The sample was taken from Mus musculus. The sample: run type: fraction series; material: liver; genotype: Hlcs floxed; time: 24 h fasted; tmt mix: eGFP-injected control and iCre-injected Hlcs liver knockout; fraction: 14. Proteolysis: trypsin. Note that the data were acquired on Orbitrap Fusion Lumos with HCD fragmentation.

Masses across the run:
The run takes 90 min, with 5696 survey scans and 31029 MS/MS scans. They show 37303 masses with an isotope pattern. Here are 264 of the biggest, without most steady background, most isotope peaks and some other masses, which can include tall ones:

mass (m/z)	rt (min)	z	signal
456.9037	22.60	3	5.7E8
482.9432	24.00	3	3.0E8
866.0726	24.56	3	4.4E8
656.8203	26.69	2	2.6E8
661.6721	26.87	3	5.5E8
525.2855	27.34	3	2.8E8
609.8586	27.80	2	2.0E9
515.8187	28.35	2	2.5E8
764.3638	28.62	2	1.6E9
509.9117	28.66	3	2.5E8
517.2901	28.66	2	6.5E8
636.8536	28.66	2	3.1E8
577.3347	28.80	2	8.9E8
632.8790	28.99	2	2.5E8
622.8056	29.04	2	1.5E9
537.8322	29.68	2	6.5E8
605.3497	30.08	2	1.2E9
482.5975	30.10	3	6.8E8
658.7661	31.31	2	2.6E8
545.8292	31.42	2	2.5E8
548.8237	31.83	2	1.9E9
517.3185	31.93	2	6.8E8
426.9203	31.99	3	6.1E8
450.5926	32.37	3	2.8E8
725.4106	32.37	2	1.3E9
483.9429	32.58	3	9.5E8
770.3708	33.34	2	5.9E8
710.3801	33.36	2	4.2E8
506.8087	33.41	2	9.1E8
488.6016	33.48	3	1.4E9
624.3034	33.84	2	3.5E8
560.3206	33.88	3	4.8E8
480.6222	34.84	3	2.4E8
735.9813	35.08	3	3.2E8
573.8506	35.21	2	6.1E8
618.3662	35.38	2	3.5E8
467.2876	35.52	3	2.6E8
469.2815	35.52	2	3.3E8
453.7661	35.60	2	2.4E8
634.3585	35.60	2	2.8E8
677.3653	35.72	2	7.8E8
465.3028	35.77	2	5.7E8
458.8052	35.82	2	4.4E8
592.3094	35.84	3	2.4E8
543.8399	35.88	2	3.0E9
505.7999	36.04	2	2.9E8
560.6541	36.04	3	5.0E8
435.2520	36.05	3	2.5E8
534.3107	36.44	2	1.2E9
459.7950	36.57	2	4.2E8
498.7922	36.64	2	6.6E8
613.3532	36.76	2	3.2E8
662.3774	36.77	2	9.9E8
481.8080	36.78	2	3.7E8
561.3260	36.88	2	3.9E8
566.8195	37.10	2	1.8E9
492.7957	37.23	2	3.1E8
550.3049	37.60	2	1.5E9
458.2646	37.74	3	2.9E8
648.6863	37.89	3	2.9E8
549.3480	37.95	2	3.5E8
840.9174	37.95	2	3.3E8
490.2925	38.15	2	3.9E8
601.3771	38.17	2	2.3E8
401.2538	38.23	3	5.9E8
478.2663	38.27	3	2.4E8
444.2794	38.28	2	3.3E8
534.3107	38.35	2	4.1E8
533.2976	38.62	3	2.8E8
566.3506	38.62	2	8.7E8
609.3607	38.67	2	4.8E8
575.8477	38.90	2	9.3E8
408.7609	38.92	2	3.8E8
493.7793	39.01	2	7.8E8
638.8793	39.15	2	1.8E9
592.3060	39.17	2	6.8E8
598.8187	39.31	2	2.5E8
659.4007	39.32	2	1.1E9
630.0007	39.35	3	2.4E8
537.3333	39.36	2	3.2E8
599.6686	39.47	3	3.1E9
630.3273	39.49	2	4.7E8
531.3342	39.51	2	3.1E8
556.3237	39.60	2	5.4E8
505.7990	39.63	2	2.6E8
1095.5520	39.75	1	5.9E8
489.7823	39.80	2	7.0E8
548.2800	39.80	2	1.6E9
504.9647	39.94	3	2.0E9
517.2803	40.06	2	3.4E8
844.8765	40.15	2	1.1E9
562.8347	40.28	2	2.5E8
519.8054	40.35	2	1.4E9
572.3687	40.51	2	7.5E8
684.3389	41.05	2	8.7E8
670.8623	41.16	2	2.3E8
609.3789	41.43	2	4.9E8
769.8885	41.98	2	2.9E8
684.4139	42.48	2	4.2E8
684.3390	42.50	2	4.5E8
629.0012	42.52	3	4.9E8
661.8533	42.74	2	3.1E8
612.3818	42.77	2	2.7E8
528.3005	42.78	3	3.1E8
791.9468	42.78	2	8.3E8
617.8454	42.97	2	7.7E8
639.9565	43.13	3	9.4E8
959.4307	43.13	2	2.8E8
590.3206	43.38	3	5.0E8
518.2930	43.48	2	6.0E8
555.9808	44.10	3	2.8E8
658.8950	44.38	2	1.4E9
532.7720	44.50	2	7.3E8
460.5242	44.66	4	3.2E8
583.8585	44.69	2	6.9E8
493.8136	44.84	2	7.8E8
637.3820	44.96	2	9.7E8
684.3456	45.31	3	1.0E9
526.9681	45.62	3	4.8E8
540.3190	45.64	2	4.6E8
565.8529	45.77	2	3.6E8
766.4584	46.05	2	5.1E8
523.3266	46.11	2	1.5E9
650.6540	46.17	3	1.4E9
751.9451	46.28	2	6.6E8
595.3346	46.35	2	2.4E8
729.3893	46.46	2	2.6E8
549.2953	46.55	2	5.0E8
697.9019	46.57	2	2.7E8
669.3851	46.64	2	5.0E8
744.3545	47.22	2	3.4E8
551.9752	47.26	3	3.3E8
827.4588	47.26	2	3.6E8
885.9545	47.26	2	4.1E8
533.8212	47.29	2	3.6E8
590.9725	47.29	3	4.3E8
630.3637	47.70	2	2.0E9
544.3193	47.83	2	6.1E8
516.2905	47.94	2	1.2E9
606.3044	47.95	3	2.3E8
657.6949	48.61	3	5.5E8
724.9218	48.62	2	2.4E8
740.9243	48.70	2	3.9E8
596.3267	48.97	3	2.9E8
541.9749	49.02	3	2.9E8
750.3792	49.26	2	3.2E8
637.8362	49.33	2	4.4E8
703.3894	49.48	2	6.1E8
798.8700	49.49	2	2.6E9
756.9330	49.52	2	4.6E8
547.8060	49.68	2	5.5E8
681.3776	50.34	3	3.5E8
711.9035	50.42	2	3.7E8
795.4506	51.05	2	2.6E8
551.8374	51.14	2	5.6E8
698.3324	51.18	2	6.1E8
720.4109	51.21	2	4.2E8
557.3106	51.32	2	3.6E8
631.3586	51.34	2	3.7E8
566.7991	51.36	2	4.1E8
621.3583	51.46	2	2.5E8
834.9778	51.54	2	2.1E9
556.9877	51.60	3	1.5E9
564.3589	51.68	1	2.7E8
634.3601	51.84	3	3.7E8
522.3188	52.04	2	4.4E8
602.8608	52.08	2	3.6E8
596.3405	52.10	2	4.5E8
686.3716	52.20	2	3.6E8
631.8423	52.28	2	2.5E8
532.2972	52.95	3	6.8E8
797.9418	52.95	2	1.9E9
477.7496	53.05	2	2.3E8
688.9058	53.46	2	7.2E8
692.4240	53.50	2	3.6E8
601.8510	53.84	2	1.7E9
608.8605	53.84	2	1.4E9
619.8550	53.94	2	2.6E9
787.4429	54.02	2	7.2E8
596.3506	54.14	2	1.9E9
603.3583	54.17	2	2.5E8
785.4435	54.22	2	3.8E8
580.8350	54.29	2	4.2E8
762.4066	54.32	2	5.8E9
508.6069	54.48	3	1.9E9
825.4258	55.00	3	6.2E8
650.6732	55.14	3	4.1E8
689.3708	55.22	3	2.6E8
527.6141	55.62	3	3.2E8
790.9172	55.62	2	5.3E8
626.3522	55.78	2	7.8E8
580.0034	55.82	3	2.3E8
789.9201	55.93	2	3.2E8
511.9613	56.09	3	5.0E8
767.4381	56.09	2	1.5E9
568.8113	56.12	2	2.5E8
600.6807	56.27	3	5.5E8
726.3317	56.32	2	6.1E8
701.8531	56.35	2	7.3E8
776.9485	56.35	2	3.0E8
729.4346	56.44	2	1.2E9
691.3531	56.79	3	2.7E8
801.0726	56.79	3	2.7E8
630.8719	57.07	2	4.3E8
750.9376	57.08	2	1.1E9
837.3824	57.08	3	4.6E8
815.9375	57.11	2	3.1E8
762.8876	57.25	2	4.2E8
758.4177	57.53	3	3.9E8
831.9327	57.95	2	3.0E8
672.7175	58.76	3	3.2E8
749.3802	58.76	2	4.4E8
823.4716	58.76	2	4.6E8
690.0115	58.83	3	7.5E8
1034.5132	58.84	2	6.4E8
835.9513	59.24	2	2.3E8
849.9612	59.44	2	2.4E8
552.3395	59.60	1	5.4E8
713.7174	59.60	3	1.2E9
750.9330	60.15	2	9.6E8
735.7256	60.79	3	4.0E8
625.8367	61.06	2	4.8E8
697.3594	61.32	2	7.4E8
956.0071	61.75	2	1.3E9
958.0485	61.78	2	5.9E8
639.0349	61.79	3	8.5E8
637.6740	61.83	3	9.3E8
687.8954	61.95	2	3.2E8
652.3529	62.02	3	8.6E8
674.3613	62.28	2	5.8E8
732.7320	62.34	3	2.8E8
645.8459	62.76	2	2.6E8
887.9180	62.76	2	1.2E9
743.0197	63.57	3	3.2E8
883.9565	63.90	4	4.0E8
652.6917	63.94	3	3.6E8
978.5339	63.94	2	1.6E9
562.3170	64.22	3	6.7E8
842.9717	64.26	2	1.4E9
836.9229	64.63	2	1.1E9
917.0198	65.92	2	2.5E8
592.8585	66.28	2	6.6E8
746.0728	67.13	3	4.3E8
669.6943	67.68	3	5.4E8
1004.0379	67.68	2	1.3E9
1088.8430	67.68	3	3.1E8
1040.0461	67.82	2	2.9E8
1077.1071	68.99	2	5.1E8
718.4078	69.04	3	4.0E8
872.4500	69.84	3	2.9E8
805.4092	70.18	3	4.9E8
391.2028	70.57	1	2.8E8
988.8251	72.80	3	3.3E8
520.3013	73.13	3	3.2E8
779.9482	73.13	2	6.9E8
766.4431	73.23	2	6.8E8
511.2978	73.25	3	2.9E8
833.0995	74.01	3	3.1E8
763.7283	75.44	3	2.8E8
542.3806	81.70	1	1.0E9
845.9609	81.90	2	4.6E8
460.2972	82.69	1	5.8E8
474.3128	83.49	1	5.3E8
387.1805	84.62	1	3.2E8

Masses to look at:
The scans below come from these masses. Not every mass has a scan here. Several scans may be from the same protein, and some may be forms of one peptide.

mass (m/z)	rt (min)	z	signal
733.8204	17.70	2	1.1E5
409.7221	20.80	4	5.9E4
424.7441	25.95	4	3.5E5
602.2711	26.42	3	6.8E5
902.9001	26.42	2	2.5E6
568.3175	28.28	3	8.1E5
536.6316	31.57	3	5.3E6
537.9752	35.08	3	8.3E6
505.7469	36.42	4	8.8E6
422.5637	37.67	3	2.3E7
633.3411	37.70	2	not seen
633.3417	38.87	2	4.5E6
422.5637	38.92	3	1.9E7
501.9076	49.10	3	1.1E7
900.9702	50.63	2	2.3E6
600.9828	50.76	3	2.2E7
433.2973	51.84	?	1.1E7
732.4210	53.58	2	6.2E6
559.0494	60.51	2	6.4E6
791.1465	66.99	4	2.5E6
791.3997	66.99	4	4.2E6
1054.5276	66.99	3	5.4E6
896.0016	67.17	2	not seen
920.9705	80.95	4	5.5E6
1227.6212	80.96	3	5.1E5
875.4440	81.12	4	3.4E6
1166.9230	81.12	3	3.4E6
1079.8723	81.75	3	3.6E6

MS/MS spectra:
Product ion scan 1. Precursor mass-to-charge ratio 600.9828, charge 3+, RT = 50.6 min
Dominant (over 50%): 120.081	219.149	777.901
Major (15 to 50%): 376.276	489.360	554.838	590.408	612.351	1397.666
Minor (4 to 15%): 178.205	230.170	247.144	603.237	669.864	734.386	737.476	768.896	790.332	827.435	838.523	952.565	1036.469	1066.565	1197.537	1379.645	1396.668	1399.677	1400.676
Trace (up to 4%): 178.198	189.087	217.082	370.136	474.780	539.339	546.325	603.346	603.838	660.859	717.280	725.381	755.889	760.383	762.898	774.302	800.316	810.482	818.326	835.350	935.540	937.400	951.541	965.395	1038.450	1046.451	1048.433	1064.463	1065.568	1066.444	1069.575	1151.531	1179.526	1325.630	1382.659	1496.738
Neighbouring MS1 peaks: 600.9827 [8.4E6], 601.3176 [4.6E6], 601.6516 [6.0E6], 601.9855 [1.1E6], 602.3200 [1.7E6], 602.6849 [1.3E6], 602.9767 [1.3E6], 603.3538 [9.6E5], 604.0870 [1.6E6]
Plausible peptides:
1) FVSEDDRNTFTLK(+229.16): 99%
Source protein: Heat shock 70 kDa protein 4 (Hspa4, Q61316)
Fragment annotation: 120.081 = immonium F, 189.087 = internal SE-CO, 217.082 = internal SE, 219.149 = a2, 230.170 = tag ion, 247.144 = b2, 376.276 = y1, 489.360 = y2, 546.325 = y7-NH3 2+, 554.838 = y7 2+, 590.408 = y3, 603.346 = y8-H2O 2+, 603.838 = y8-NH3 2+, 612.351 = y8 2+, 660.859 = y9-H2O 2+, 669.864 = y9 2+, 725.381 = y10-H2O 2+, 734.386 = y10 2+, 737.476 = y4, 768.896 = y11-H2O 2+, 777.901 = y11 2+, 827.435 = y12 2+, 838.523 = y5, 935.540 = y6-NH3, 952.565 = y6, 1036.469 = a9, 1046.451 = b9-H2O, 1064.463 = b9

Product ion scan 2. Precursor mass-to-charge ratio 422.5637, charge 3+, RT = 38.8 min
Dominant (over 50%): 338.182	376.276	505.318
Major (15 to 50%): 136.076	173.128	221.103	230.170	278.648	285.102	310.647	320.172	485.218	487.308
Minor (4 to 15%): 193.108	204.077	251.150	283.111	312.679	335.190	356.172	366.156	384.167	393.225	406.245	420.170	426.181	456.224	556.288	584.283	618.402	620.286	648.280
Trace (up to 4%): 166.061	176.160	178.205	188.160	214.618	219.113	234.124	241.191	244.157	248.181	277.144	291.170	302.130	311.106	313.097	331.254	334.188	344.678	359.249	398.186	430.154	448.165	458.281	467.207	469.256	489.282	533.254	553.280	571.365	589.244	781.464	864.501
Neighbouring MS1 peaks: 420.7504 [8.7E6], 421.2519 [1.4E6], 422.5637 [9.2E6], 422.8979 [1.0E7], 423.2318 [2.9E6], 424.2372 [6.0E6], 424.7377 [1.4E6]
Plausible peptides:
1) SLHM(+15.99)YLEK(+229.16): 99%
Source protein: Enoyl-CoA delta isomerase 1, mitochondrial (Eci1, P42125)
Fragment annotation: 136.076 = immonium Y, 173.128 = a2, 230.170 = tag ion, 244.157 = y2-H2O 2+, 251.150 = internal LH, 283.111 = internal M(+15.99)Y-CO, 285.102 = internal HM(+15.99), 311.106 = internal M(+15.99)Y, 320.172 = b3-H2O, 338.182 = b3, 359.249 = y1-NH3, 376.276 = y1, 398.186 = internal LHM(+15.99), 448.165 = internal HM(+15.99)Y, 467.207 = b4-H2O, 485.218 = b4, 487.308 = y2-H2O, 505.318 = y2, 584.283 = b5-CH4SO, 618.402 = y3, 620.286 = a5, 648.280 = b5, 781.464 = y4, 864.501 = y5-CH4SO

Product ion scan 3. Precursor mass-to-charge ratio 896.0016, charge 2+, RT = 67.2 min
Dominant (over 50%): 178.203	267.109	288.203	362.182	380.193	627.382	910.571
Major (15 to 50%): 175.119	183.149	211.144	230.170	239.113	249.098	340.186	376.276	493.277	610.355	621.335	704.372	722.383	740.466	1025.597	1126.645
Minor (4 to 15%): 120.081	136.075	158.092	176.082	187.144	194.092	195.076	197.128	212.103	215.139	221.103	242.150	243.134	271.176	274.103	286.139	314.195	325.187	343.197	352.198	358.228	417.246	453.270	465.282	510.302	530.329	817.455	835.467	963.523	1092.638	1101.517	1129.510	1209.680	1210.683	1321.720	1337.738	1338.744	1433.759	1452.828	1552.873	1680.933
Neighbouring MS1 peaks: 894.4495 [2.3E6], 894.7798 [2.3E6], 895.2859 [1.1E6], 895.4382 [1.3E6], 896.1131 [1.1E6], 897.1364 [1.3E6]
Plausible peptides: unassigned

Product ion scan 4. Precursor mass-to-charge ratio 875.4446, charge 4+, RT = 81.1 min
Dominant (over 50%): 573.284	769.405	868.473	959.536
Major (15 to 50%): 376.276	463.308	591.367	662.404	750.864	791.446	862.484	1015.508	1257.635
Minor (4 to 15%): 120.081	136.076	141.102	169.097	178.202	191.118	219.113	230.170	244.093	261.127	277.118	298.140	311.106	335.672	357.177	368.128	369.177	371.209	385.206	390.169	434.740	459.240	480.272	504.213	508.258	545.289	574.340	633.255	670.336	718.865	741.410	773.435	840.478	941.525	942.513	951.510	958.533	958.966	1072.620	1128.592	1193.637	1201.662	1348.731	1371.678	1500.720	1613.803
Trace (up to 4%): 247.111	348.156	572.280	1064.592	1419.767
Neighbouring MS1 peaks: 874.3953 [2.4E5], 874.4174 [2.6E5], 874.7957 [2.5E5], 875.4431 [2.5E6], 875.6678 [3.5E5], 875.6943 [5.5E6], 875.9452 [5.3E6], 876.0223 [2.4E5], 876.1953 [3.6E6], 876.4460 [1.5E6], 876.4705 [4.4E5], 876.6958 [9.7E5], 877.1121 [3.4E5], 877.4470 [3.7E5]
Plausible peptides:
1) (+229.16)-DNNPVVM(+15.99)LENELM(+15.99)YGVAFELPAEAQSK(+229.16): 99%
Source protein: Pyruvate dehydrogenase E1 component subunit beta, mitochondrial (Pdhb, Q9D051)
Fragment annotation: 120.081 = immonium F, 136.076 = immonium Y, 141.102 = internal PA-CO, 169.097 = internal PA, 191.118 = internal AF-CO, 219.113 = internal AF, 230.170 = tag ion, 244.093 = internal EN, 247.111 = internal VM(+15.99), 261.127 = internal M(+15.99)L, 277.118 = internal FE, 298.140 = internal PAE, 311.106 = internal M(+15.99)Y, 348.156 = internal AFE, 357.177 = internal LEN, 368.128 = internal M(+15.99)YG, 369.177 = internal PAEA, 376.276 = y1, 390.169 = internal M(+15.99)LE, 459.240 = b2, 463.308 = y2, 480.272 = y7 2+, 504.213 = internal M(+15.99)LEN, 545.289 = a3, 573.284 = b3, 574.340 = y3-NH3, 591.367 = y3, 662.404 = y4, 670.336 = b4, 741.410 = a5, 769.405 = b5, 773.435 = y5-H2O, 791.446 = y5, 840.478 = a6, 862.484 = y6, 868.473 = b6, 941.525 = y7-H2O, 942.513 = y7-NH3, 951.510 = b7-CH4SO, 959.536 = y7, 1015.508 = b7, 1064.592 = b8-CH4SO, 1072.620 = y8, 1128.592 = b8, 1193.637 = b9-CH4SO, 1201.662 = y9, 1257.635 = b9, 1348.731 = y10, 1371.678 = b10, 1419.767 = y11, 1500.720 = b11, 1613.803 = b12

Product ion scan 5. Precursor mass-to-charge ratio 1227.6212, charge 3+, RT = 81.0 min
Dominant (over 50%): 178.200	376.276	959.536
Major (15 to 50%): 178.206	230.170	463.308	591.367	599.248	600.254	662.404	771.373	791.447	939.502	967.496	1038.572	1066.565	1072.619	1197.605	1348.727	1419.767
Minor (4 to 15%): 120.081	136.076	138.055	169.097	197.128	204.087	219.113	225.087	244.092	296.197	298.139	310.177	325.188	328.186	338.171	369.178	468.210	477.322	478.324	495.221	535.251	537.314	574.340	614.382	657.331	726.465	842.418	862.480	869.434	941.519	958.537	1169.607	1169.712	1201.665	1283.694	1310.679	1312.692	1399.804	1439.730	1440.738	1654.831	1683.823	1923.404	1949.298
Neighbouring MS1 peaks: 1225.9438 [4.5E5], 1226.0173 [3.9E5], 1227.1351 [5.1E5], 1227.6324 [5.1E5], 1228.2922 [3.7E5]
Compared with scan 4, this peptide measures about 182.09 Da heavier. The peaks in common include that scan's y4, y5, y6, y7, y8, y9, y10 and y11. Moved by the same mass: scan 4's b7 to 1197.605 (b11 here), b8 to 1310.679 (b12 here), b9 to 1439.730 (b13 here).
Plausible peptides:
1) SAIRDNNPVVMLENELM(+15.99)YGVAFELPAEAQSK(+229.16): 99%
Source protein: Pyruvate dehydrogenase E1 component subunit beta, mitochondrial (Pdhb, Q9D051)
Fragment annotation: 120.081 = immonium F, 136.076 = immonium Y, 169.097 = internal PA, 197.128 = internal PV, 219.113 = internal AF, 230.170 = tag ion, 244.092 = internal EN, 296.197 = internal PVV, 298.139 = internal PAE, 369.178 = internal PAEA, 376.276 = y1, 463.308 = y2, 574.340 = y3-NH3, 591.367 = y3, 657.331 = b6, 662.404 = y4, 771.373 = b7, 791.447 = y5, 862.480 = y6, 939.502 = a9, 941.519 = y7-H2O, 959.536 = y7, 967.496 = b9, 1038.572 = a10, 1066.565 = b10, 1072.619 = y8, 1169.607 = a11, 1197.605 = b11, 1201.665 = y9, 1310.679 = b12, 1348.727 = y10, 1419.767 = y11, 1439.730 = b13

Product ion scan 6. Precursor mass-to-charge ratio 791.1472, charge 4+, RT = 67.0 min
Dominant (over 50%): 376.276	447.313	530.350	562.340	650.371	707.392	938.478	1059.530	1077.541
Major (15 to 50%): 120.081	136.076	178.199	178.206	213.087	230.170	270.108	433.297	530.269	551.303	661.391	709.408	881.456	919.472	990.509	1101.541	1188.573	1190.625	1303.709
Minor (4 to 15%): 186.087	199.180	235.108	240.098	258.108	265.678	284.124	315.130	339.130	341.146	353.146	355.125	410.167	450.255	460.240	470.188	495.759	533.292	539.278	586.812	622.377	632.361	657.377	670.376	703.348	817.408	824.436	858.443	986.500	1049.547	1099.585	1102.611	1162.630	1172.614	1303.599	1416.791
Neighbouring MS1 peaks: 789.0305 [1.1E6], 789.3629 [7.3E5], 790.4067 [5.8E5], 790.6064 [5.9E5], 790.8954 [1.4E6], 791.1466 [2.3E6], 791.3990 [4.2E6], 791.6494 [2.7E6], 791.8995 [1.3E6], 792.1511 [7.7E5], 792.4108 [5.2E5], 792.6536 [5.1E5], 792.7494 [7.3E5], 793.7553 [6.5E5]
Plausible peptides:
1) (+229.16)-GYTVGPDASIILGQEQDSYGGDFDAK(+229.16): 99%
Source protein: C-reactive protein (Crp, P14847)
Fragment annotation: 120.081 = immonium F, 136.076 = immonium Y, 186.087 = internal GQ, 213.087 = internal PD, 230.170 = tag ion, 240.098 = internal QE-H2O, 258.108 = internal QE, 270.108 = internal GPD, 284.124 = internal PDA, 315.130 = internal GQE, 341.146 = internal GPDA, 376.276 = y1, 447.313 = y2, 450.255 = b2, 533.292 = b3-H2O, 551.303 = b3, 562.340 = y3, 622.377 = a4, 632.361 = b4-H2O, 650.371 = b4, 707.392 = b5, 709.408 = y4, 824.436 = y5, 881.456 = y6, 919.472 = b7, 938.478 = y7, 990.509 = b8, 1049.547 = a9, 1059.530 = b9-H2O, 1077.541 = b9, 1101.541 = y8, 1162.630 = a10, 1172.614 = b10-H2O, 1188.573 = y9, 1190.625 = b10, 1303.599 = y10, 1303.709 = b11, 1416.791 = b12

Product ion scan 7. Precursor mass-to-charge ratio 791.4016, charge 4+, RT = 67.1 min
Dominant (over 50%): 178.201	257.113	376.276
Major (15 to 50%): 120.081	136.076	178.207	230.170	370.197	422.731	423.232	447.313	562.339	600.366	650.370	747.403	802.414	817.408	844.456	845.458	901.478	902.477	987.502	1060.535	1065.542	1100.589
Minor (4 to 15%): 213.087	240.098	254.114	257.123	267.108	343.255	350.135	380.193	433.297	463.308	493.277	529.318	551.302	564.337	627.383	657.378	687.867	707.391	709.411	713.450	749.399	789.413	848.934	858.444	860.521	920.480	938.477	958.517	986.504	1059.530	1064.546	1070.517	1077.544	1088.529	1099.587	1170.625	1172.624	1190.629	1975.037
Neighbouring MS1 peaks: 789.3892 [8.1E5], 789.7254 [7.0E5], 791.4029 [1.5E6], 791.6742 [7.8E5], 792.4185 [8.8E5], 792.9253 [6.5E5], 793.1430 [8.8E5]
Plausible peptides:
1) (+229.16)-GYTVGPDASIILGQEQDSYGGDFDAK(+229.16) with an M+1 precursor: 90%
Source protein: C-reactive protein (Crp, P14847)
Fragment annotation: 120.081 = immonium F, 136.076 = immonium Y, 230.170 = tag ion, 376.276 = y1, 447.313 = y2, 551.302 = b3, 562.339 = y3, 650.370 = b4, 707.391 = b5, 709.411 = y4, 938.477 = y7, 1059.530 = b9-H2O, 1060.535 = b9-H2O 13C, 1077.544 = b9, 1172.624 = b10-H2O, 1190.629 = b10

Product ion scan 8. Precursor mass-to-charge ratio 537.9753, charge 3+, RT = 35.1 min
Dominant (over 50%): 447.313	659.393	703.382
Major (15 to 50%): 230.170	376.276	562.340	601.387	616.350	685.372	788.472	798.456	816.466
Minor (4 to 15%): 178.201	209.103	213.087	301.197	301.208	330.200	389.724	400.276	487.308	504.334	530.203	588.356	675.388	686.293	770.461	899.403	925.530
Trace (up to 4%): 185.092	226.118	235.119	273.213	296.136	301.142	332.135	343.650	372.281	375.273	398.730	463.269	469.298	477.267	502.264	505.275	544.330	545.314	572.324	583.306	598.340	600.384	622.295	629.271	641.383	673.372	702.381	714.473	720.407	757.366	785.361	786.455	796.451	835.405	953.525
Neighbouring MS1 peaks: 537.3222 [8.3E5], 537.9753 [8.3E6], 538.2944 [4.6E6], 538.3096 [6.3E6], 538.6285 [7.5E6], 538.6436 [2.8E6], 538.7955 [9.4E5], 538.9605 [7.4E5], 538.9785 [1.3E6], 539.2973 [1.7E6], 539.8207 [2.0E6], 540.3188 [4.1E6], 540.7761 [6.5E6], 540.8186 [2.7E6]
Plausible peptides:
1) (+229.16)-AVSESLHPDAK(+229.16): 99%
Source protein: Type II inositol 1,4,5-trisphosphate 5-phosphatase (Inpp5b, Q8K337)
Fragment annotation: 185.092 = internal PD-CO, 213.087 = internal PD, 230.170 = tag ion, 235.119 = internal HP, 273.213 = a1, 301.208 = b1, 330.200 = y4 2+, 372.281 = a2, 376.276 = y1, 389.724 = y5-H2O 2+, 398.730 = y5 2+, 400.276 = b2, 447.313 = y2, 469.298 = b3-H2O, 477.267 = b7 2+, 487.308 = b3, 544.330 = y3-H2O, 545.314 = y3-NH3, 562.340 = y3, 583.306 = b9 2+, 588.356 = a4, 598.340 = b4-H2O, 616.350 = b4, 641.383 = y4-H2O, 659.393 = y4, 675.388 = a5, 685.372 = b5-H2O, 703.382 = b5, 788.472 = a6, 796.451 = y5, 798.456 = b6-H2O, 816.466 = b6, 925.530 = a7, 953.525 = b7

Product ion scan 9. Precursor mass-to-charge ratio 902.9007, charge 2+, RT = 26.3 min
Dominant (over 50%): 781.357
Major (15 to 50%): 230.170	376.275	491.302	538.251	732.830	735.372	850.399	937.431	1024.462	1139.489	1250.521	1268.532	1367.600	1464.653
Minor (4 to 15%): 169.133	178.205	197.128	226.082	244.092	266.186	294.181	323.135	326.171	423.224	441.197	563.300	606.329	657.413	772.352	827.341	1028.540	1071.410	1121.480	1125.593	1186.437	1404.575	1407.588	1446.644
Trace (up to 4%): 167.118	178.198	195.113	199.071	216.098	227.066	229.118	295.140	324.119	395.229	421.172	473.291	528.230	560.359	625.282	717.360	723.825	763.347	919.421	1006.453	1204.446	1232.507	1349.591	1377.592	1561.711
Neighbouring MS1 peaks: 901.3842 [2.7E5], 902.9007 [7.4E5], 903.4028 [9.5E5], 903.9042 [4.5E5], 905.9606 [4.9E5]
Plausible peptides:
1) ENPPVEDSSDEDDK(+229.16): 99%
Source protein: Dolichyl-diphosphooligosaccharide--protein glycosyltransferase subunit STT3B (Stt3b, Q3TDQ1)
Fragment annotation: 167.118 = internal PP-CO, 169.133 = internal PV-CO, 195.113 = internal PP, 197.128 = internal PV, 216.098 = a2, 226.082 = b2-H2O, 227.066 = b2-NH3, 229.118 = internal VE, 230.170 = tag ion, 244.092 = b2, 294.181 = internal PPV, 323.135 = b3-H2O, 324.119 = b3-NH3, 326.171 = internal PVE, 376.275 = y1, 421.172 = b4-NH3, 423.224 = internal PPVE, 441.197 = internal PVED, 473.291 = y2-H2O, 491.302 = y2, 528.230 = internal PVEDS, 538.251 = internal PPVED, 606.329 = y3, 625.282 = internal PPVEDS, 717.360 = y4-H2O, 723.825 = y11-H2O 2+, 732.830 = y11 2+, 735.372 = y4, 772.352 = y12-H2O 2+, 781.357 = y12 2+, 850.399 = y5, 919.421 = y6-H2O, 937.431 = y6, 1006.453 = y7-H2O, 1024.462 = y7, 1121.480 = y8-H2O, 1139.489 = y8, 1250.521 = y9-H2O, 1268.532 = y9, 1349.591 = y10-H2O, 1367.600 = y10, 1446.644 = y11-H2O, 1464.653 = y11, 1561.711 = y12

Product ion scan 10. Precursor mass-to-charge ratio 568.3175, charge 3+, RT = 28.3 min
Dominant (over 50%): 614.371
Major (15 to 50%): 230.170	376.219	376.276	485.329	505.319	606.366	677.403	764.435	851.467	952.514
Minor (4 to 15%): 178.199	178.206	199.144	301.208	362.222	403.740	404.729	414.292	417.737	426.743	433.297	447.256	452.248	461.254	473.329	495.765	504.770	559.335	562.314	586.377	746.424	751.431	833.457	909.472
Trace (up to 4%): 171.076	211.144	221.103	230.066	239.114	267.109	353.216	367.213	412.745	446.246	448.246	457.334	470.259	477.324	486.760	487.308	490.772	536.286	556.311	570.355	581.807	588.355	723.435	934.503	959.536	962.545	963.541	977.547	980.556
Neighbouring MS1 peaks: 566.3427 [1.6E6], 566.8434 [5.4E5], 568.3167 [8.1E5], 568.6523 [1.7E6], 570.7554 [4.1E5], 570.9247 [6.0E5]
Plausible peptides:
1) (+229.16)-ALAEHTSSATEK(+229.16): 99%
Source protein: Methionine synthase reductase (Mtrr, Q8C1A3)
Fragment annotation: 221.103 = internal HT-H2O, 230.170 = tag ion, 239.114 = internal HT, 267.109 = internal EH, 301.208 = b1, 367.213 = b5-H2O 2+, 376.219 = b5 2+, 376.276 = y1, 414.292 = b2, 417.737 = b6-H2O 2+, 426.743 = b6 2+, 457.334 = a3, 461.254 = b7-H2O 2+, 470.259 = b7 2+, 485.329 = b3, 487.308 = y2-H2O, 504.770 = b8-H2O 2+, 505.319 = y2, 536.286 = y8-H2O 2+, 562.314 = prec-H2O 3+, 586.377 = a4, 588.355 = y3-H2O, 606.366 = y3, 614.371 = b4, 677.403 = y4, 723.435 = a5, 746.424 = y5-H2O, 751.431 = b5, 764.435 = y5, 833.457 = y6-H2O, 851.467 = y6, 934.503 = y7-H2O, 952.514 = y7

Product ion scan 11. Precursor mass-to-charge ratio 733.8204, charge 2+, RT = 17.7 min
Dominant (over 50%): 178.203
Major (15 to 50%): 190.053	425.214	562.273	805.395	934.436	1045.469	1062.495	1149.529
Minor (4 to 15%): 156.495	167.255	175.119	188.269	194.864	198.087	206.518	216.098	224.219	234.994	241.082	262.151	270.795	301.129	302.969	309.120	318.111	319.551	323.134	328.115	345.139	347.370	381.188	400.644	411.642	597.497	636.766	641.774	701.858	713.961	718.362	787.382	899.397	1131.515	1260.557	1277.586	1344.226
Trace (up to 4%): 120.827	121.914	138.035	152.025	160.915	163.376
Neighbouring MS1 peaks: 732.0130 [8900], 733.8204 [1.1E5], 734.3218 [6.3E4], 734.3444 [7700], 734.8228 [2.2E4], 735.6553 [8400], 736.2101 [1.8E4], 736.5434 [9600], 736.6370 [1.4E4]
Plausible peptides:
1) (+42.01)-M(+15.99)QSQESGVHYSR: 99%
Source protein: Small integral membrane protein 1 (Smim1, P0C8K7)
Fragment annotation: 175.119 = y1, 190.053 = b1, 198.087 = internal QS-H2O, 216.098 = internal QS, 262.151 = y2, 301.129 = internal HY, 318.111 = b2, 345.139 = internal SQE, 381.188 = internal SGVH, 425.214 = y3, 562.273 = y4, 718.362 = y6, 787.382 = y7-H2O, 805.395 = y7, 934.436 = y8, 1045.469 = y9-NH3, 1062.495 = y9, 1131.515 = y10-H2O, 1149.529 = y10, 1260.557 = y11-NH3, 1277.586 = y11

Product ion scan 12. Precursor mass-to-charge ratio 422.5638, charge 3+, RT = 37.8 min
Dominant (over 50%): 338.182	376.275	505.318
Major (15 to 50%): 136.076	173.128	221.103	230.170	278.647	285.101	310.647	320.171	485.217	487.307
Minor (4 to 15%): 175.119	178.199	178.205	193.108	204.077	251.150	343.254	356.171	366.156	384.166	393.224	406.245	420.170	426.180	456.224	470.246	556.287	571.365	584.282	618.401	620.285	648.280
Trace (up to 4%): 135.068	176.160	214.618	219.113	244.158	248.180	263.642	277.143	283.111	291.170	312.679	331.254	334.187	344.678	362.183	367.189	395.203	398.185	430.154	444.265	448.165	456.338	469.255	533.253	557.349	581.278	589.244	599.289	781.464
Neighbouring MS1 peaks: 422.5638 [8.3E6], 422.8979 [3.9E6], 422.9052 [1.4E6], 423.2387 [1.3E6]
The same precursor as scan 2. Shared peaks include scan 2's b3, b4, b5, y1, y2, y3 and y4.
Plausible peptides:
1) SLHM(+15.99)YLEK(+229.16): 99%
Source protein: Enoyl-CoA delta isomerase 1, mitochondrial (Eci1, P42125)
Fragment annotation: 136.076 = immonium Y, 173.128 = a2, 230.170 = tag ion, 244.158 = y2-H2O 2+, 251.150 = internal LH, 285.101 = internal HM(+15.99), 320.171 = b3-H2O, 338.182 = b3, 376.275 = y1, 398.185 = internal LHM(+15.99), 448.165 = internal HM(+15.99)Y, 485.217 = b4, 487.307 = y2-H2O, 505.318 = y2, 584.282 = b5-CH4SO, 618.401 = y3, 620.285 = a5, 648.280 = b5, 781.464 = y4

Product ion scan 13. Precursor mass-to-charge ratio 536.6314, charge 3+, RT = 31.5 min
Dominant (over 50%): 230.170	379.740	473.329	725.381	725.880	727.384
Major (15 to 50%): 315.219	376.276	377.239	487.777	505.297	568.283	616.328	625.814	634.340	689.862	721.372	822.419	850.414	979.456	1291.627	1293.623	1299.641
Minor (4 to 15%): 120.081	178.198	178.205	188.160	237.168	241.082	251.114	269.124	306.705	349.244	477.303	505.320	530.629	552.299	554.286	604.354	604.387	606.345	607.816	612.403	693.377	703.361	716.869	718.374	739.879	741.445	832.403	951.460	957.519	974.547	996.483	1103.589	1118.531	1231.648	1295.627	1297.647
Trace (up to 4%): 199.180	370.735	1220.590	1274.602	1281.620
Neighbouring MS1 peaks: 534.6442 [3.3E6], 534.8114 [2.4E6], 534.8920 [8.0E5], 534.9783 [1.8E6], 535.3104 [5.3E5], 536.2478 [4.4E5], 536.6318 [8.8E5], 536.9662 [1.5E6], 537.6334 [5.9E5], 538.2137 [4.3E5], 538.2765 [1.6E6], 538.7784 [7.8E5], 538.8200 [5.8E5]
Plausible peptides:
1) (+229.16)-FQESEERPK(+229.16): 99%
Source protein: Heat shock 70 kDa protein 4 (Hspa4, Q61316)
Fragment annotation: 120.081 = immonium F, 230.170 = tag ion, 237.168 = y2 2+, 306.705 = y3-NH3 2+, 315.219 = y3 2+, 349.244 = a1, 370.735 = y4-H2O 2+, 376.276 = y1, 377.239 = b1, 379.740 = y4 2+, 473.329 = y2, 477.303 = a2, 487.777 = y6 2+, 505.297 = b2, 530.629 = prec-H2O 3+, 552.299 = y7 2+, 568.283 = b7 2+, 606.345 = a3, 612.403 = y3-NH3, 616.328 = y8 2+, 634.340 = b3, 693.377 = a4, 703.361 = b4-H2O, 721.372 = b4, 741.445 = y4-NH3, 822.419 = a5, 832.403 = b5-H2O, 850.414 = b5, 951.460 = a6, 957.519 = y6-NH3, 974.547 = y6, 979.456 = b6, 1103.589 = y7, 1118.531 = b7-NH3, 1231.648 = y8

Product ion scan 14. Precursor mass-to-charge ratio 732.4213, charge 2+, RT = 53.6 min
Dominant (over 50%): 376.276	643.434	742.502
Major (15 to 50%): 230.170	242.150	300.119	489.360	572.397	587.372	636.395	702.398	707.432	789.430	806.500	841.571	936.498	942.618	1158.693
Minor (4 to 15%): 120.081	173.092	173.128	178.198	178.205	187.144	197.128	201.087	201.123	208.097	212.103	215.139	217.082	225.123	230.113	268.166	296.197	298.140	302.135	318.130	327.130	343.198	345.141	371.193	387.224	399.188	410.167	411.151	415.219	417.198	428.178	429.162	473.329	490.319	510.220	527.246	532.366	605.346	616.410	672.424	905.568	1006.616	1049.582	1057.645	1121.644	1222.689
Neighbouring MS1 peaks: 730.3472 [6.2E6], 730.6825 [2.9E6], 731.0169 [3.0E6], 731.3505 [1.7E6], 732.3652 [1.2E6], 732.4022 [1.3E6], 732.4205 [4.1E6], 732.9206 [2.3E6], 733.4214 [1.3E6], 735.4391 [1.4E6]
Plausible peptides:
1) IQTDTVVAM(+15.99)LK(+229.16): 99%
Source protein: Porphobilinogen deaminase (Hmbs, P22907)
Fragment annotation: 225.123 = b2-NH3, 230.170 = tag ion, 242.150 = b2, 300.119 = internal TDT-H2O, 318.130 = internal TDT, 327.130 = internal QTD-H2O, 343.198 = b3, 345.141 = internal QTD, 376.276 = y1, 415.219 = internal DTVV, 417.198 = internal TDTV, 489.360 = y2, 572.397 = y3-CH4SO, 636.395 = y3, 643.434 = y4-CH4SO, 707.432 = y4, 742.502 = y5-CH4SO, 806.500 = y5, 841.571 = y6-CH4SO, 905.568 = y6, 942.618 = y7-CH4SO, 1006.616 = y7, 1057.645 = y8-CH4SO, 1121.644 = y8, 1158.693 = y9-CH4SO, 1222.689 = y9

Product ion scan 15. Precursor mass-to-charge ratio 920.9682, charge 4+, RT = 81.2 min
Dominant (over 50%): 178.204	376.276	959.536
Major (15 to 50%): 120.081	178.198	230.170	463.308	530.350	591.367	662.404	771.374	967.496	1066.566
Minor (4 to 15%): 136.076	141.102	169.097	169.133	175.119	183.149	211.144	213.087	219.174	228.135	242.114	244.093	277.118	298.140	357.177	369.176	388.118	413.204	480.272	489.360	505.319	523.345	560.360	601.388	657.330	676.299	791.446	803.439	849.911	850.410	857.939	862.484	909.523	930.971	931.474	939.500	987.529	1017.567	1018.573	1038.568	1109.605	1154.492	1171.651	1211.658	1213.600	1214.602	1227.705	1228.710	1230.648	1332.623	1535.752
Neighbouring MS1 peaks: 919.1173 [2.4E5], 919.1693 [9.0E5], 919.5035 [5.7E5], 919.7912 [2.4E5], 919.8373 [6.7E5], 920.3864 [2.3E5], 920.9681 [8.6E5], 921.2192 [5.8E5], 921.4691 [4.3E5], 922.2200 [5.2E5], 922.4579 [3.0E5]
Same neutral mass as scan 5, at another charge and at about the same time. A modification may sit on another residue here, which would move the fragments between the two sites. Recurring here: that scan's b10, y1, y2, y3, y4, y5, y6 and y7.
Plausible peptides:
1) SAIRDNNPVVM(+15.99)LENELMYGVAFELPAEAQSK(+229.16): 90%
Source protein: Pyruvate dehydrogenase E1 component subunit beta, mitochondrial (Pdhb, Q9D051)
Fragment annotation: 120.081 = immonium F, 136.076 = immonium Y, 141.102 = internal PA-CO, 169.097 = internal PA, 183.149 = internal LP-CO, 211.144 = internal LP, 228.135 = internal GVA, 230.170 = tag ion, 244.093 = internal EN, 277.118 = internal FE, 298.140 = internal PAE, 357.177 = internal LEN, 369.176 = internal PAEA, 376.276 = y1, 463.308 = y2, 480.272 = y7 2+, 591.367 = y3, 657.330 = b6, 662.404 = y4, 771.374 = b7, 791.446 = y5, 849.911 = b15 2+, 850.410 = b8-H2O, 862.484 = y6, 939.500 = a9, 959.536 = y7, 967.496 = b9, 1038.568 = a10, 1066.566 = b10, 1213.600 = b11, 1214.602 = b11 13C

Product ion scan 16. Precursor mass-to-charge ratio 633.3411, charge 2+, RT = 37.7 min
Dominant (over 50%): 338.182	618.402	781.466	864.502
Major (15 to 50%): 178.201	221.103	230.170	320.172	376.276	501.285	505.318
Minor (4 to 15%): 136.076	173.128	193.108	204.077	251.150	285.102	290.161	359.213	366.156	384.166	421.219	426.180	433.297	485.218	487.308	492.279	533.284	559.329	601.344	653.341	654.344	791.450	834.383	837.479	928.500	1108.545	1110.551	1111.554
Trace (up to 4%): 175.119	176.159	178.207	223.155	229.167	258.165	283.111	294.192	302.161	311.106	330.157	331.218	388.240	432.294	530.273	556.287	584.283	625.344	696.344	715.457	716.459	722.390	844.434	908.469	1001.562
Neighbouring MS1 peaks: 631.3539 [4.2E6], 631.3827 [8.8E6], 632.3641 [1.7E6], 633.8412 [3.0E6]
Same neutral mass as scan 2, at another charge. The peaks in common include that scan's b3, b4, y1, y2, y3 and y4.
Plausible peptides:
1) SLHM(+15.99)YLEK(+229.16): 99%
Source protein: Enoyl-CoA delta isomerase 1, mitochondrial (Eci1, P42125)
Fragment annotation: 136.076 = immonium Y, 173.128 = a2, 223.155 = internal LH-CO, 230.170 = tag ion, 251.150 = internal LH, 283.111 = internal M(+15.99)Y-CO, 285.102 = internal HM(+15.99), 311.106 = internal M(+15.99)Y, 320.172 = b3-H2O, 338.182 = b3, 376.276 = y1, 421.219 = b4-CH4SO, 485.218 = b4, 487.308 = y2-H2O, 501.285 = y6-CH4SO 2+, 505.318 = y2, 533.284 = y6 2+, 584.283 = b5-CH4SO, 601.344 = prec-CH4SO 2+, 618.402 = y3, 781.466 = y4, 864.502 = y5-CH4SO, 928.500 = y5, 1001.562 = y6-CH4SO

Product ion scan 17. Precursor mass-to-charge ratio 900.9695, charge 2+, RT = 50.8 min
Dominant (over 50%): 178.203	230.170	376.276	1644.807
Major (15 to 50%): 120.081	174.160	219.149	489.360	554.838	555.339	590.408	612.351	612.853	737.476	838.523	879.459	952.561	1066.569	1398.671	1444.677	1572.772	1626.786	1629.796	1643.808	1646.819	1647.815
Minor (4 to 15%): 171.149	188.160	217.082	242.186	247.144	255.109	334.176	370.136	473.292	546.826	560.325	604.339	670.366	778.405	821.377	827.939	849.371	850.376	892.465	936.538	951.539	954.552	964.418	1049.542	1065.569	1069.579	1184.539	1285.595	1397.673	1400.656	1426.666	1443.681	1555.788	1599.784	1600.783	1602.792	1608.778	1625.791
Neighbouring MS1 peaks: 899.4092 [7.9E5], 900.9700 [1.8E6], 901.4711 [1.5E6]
Same neutral mass as scan 1, at another charge and at about the same time. Shared peaks include that scan's y1, y2, y3, y4, y5, y6, y7 2+ and y8 2+.
Plausible peptides:
1) FVSEDDRNTFTLK(+229.16): 99%
Source protein: Heat shock 70 kDa protein 4 (Hspa4, Q61316)
Fragment annotation: 120.081 = immonium F, 219.149 = a2, 230.170 = tag ion, 247.144 = b2, 334.176 = b3, 376.276 = y1, 489.360 = y2, 554.838 = y7 2+, 590.408 = y3, 612.351 = y8 2+, 737.476 = y4, 821.377 = a7, 838.523 = y5, 849.371 = b7, 892.465 = prec-NH3 2+, 952.561 = y6

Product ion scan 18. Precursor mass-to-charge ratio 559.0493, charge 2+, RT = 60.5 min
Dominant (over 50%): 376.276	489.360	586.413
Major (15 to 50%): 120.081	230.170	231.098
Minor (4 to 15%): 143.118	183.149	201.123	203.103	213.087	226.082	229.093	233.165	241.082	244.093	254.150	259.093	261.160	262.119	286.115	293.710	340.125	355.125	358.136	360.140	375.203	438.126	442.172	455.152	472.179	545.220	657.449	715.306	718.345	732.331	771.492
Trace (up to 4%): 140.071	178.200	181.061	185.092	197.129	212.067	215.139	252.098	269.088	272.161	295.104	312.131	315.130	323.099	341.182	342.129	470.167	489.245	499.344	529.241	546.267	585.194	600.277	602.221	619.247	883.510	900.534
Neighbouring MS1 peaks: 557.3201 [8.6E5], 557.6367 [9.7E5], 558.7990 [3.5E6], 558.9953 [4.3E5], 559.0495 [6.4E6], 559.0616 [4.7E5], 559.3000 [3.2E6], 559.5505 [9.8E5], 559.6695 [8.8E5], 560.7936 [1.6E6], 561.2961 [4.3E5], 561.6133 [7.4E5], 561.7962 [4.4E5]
Plausible peptides: no confident match

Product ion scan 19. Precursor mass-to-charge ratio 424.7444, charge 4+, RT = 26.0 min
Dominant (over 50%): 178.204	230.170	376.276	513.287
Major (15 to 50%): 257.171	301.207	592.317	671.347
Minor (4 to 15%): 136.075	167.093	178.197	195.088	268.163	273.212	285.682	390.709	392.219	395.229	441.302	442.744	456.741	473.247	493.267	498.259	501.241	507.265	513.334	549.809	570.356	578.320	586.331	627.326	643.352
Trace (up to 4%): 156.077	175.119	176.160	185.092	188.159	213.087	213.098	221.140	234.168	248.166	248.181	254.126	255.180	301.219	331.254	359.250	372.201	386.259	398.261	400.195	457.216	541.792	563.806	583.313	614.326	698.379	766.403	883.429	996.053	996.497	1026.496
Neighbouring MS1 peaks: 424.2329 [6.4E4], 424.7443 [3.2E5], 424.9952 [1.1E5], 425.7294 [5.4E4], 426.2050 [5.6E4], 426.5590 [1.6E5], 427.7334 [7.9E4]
Plausible peptides:
1) (+229.16)-APDNRETLGHK(+229.16): 99%
Source protein: Dolichyl-diphosphooligosaccharide--protein glycosyltransferase subunit STT3B (Stt3b, Q3TDQ1)
Fragment annotation: 167.093 = internal GH-CO, 185.092 = internal PD-CO, 195.088 = internal GH, 213.087 = internal PD, 230.170 = tag ion, 257.171 = y2 2+, 273.212 = a1, 285.682 = y3 2+, 301.207 = b1, 359.250 = y1-NH3, 376.276 = y1, 392.219 = b5 2+, 395.229 = y8 3+, 398.261 = b2, 400.195 = internal NRE, 456.741 = b6 2+, 498.259 = b7-H2O 2+, 501.241 = internal NRET, 507.265 = b7 2+, 513.287 = b3, 513.334 = y2, 563.806 = b8 2+, 570.356 = y3, 583.313 = b9-H2O 2+, 592.317 = b9 2+, 627.326 = b4, 698.379 = y10 2+, 766.403 = b5-NH3, 996.497 = b7-NH3

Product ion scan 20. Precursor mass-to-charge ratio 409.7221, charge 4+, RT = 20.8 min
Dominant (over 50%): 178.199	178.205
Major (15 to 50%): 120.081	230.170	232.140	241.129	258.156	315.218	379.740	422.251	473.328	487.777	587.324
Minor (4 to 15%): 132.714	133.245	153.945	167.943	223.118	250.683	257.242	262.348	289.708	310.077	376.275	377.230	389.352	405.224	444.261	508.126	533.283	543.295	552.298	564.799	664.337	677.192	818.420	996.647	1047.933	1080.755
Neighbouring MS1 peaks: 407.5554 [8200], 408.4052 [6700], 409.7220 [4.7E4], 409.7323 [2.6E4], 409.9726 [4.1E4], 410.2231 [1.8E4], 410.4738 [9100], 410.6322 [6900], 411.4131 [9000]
Compared with scan 13, the neutral mass is about 27.99 Da heavier. Recurring here: that scan's y1, y2, y3 2+, y4 2+, y6 2+ and y7 2+. Shifted by that mass: that scan's b1 to 405.224 (b3 here), b2 to 533.283 (b4 here).
Plausible peptides:
1) TRFQESEERPK(+229.16): 99%
Source protein: Heat shock 70 kDa protein 4 (Hspa4, Q61316)
Fragment annotation: 120.081 = immonium F, 230.170 = tag ion, 241.129 = b2-NH3, 258.156 = b2, 315.218 = y3 2+, 376.275 = y1, 377.230 = a3, 379.740 = y4 2+, 405.224 = b3, 444.261 = y5 2+, 473.328 = y2, 487.777 = y6 2+, 533.283 = b4, 543.295 = y7-H2O 2+, 552.298 = y7 2+

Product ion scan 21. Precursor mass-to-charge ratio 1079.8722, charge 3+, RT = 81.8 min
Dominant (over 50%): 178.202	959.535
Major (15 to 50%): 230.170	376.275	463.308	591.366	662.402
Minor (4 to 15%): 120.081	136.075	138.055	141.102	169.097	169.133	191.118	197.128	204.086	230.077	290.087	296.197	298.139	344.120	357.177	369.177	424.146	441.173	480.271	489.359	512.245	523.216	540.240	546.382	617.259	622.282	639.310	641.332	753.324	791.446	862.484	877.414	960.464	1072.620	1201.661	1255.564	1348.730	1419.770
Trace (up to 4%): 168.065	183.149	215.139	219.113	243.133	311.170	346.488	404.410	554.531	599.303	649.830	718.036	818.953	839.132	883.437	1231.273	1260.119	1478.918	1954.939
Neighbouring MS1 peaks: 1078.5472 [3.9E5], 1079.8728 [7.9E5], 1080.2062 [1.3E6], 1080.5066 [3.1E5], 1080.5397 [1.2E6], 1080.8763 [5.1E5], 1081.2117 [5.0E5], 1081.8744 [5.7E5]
Relative to scan 4, this peptide measures about 261.15 Da lighter. Recurring here: scan 4's y5, y6, y7, y7 2+, y8, y9, y10 and y11.
Plausible peptides:
1) DNNPVVMLENELMYGVAFELPAEAQSK(+229.16): 98%
Source protein: Pyruvate dehydrogenase E1 component subunit beta, mitochondrial (Pdhb, Q9D051)
Fragment annotation: 120.081 = immonium F, 136.075 = immonium Y, 141.102 = internal PA-CO, 169.097 = internal PA, 169.133 = internal PV-CO, 191.118 = internal AF-CO, 197.128 = internal PV, 215.139 = internal LE-CO, 219.113 = internal AF, 230.077 = b2, 230.170 = tag ion, 243.133 = internal LE, 296.197 = internal PVV, 298.139 = internal PAE, 311.170 = internal NPV, 344.120 = b3, 357.177 = internal LEN, 369.177 = internal PAEA, 376.275 = y1, 424.146 = b4-NH3, 441.173 = b4, 463.308 = y2, 480.271 = y7 2+, 512.245 = a5, 523.216 = b5-NH3, 540.240 = b5, 591.366 = y3, 622.282 = b6-NH3, 639.310 = b6, 662.402 = y4, 753.324 = b7-NH3, 791.446 = y5, 862.484 = y6, 883.437 = b8, 959.535 = y7, 1072.620 = y8, 1201.661 = y9, 1255.564 = b11, 1348.730 = y10, 1419.770 = y11

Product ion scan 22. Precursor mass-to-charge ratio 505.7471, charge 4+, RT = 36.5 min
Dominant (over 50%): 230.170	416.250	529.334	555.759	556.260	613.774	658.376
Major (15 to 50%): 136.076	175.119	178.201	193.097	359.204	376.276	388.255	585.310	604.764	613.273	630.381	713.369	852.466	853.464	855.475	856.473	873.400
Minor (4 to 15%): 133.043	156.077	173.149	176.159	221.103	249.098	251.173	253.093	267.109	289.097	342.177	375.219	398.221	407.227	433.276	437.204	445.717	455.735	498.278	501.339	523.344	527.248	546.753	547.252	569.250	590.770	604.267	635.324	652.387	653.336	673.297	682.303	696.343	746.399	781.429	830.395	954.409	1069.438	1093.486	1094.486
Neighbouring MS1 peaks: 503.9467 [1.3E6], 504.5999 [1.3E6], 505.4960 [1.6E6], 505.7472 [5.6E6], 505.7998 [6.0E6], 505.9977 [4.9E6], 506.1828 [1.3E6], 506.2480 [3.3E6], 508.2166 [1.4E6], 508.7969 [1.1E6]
Plausible peptides:
1) (+229.16)-WIEHN(+0.98)GYC(+57.02)QSRPSR: 99%
Source protein: Retinol-binding protein 4 (Rbp4, Q00724)
Fragment annotation: 133.043 = immonium C(cam), 136.076 = immonium Y, 175.119 = y1, 230.170 = tag ion, 249.098 = internal EH-H2O, 253.093 = internal HN(+0.98), 267.109 = internal EH, 289.097 = internal C(+57.02)Q, 342.177 = y3-NH3, 359.204 = y3, 388.255 = a1, 398.221 = b4 2+, 416.250 = b1, 437.204 = y7-NH3 2+, 445.717 = y7 2+, 455.735 = b5 2+, 498.278 = y4-NH3, 501.339 = a2, 527.248 = y8 2+, 529.334 = b2, 546.753 = y9-H2O 2+, 555.759 = y9 2+, 556.260 = y9 2+ 13C, 585.310 = y5-NH3, 604.267 = y10-H2O 2+, 604.764 = y10-NH3 2+, 613.273 = y10 2+, 613.774 = y10 2+ 13C, 630.381 = a3, 658.376 = b3, 713.369 = y6-NH3, 873.400 = y7-NH3, 1093.486 = y9-NH3, 1094.486 = y9-NH3 13C

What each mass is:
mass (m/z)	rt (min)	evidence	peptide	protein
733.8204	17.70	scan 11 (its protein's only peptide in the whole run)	(+42.01)-M(+15.99)QSQESGVHYSR	Smim1 (rests on one peptide)
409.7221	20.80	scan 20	TRFQESEERPK(+229.16)	Hspa4
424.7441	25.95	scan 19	(+229.16)-APDNRETLGHK(+229.16)	Stt3b
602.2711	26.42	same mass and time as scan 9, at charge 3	ENPPVEDSSDEDDK(+229.16)	Stt3b
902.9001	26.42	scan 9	ENPPVEDSSDEDDK(+229.16)	Stt3b
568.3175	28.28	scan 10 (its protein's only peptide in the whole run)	(+229.16)-ALAEHTSSATEK(+229.16)	Mtrr (rests on one peptide)
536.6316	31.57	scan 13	(+229.16)-FQESEERPK(+229.16)	Hspa4
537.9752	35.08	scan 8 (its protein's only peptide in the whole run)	(+229.16)-AVSESLHPDAK(+229.16)	Inpp5b (rests on one peptide)
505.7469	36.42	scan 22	(+229.16)-WIEHN(+0.98)GYC(+57.02)QSRPSR	Rbp4
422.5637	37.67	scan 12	SLHM(+15.99)YLEK(+229.16)	Eci1
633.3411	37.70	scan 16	SLHM(+15.99)YLEK(+229.16)	Eci1
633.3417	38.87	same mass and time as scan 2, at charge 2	SLHM(+15.99)YLEK(+229.16)	Eci1
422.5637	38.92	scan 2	SLHM(+15.99)YLEK(+229.16)	Eci1
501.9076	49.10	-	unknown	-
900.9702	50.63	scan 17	FVSEDDRNTFTLK(+229.16)	Hspa4
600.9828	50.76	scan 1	FVSEDDRNTFTLK(+229.16)	Hspa4
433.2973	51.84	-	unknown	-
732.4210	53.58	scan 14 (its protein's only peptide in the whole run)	IQTDTVVAM(+15.99)LK(+229.16)	Hmbs (rests on one peptide)
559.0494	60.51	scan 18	unknown	-
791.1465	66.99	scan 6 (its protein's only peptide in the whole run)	(+229.16)-GYTVGPDASIILGQEQDSYGGDFDAK(+229.16)	Crp (rests on one peptide)
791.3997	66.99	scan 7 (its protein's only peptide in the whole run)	(+229.16)-GYTVGPDASIILGQEQDSYGGDFDAK(+229.16) with an M+1 precursor	Crp (rests on one peptide)
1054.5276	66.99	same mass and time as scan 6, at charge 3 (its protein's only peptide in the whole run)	(+229.16)-GYTVGPDASIILGQEQDSYGGDFDAK(+229.16)	Crp (rests on one peptide)
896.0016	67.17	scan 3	unknown	-
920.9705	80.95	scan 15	SAIRDNNPVVM(+15.99)LENELMYGVAFELPAEAQSK(+229.16)	Pdhb
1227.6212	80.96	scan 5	SAIRDNNPVVMLENELM(+15.99)YGVAFELPAEAQSK(+229.16)	Pdhb
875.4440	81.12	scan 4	(+229.16)-DNNPVVM(+15.99)LENELM(+15.99)YGVAFELPAEAQSK(+229.16)	Pdhb
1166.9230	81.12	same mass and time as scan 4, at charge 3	(+229.16)-DNNPVVM(+15.99)LENELM(+15.99)YGVAFELPAEAQSK(+229.16)	Pdhb
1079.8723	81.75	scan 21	DNNPVVMLENELMYGVAFELPAEAQSK(+229.16)	Pdhb

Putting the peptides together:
- Scans 1, 13, 17 and 20: 3 peptides of Heat shock 70 kDa protein 4 (Hspa4, Q61316). These scans cover residues 640-652 and 688-698 of its 841 residues.
- Scans 4, 5, 15 and 21: 2 peptides of Pyruvate dehydrogenase E1 component subunit beta, mitochondrial (Pdhb, Q9D051). These scans cover residues 189-219 of its 359 residues.
- Scans 9 and 19: 2 peptides of Dolichyl-diphosphooligosaccharide--protein glycosyltransferase subunit STT3B (Stt3b, Q3TDQ1). These scans cover residues 488-501 and 771-781 of its 823 residues.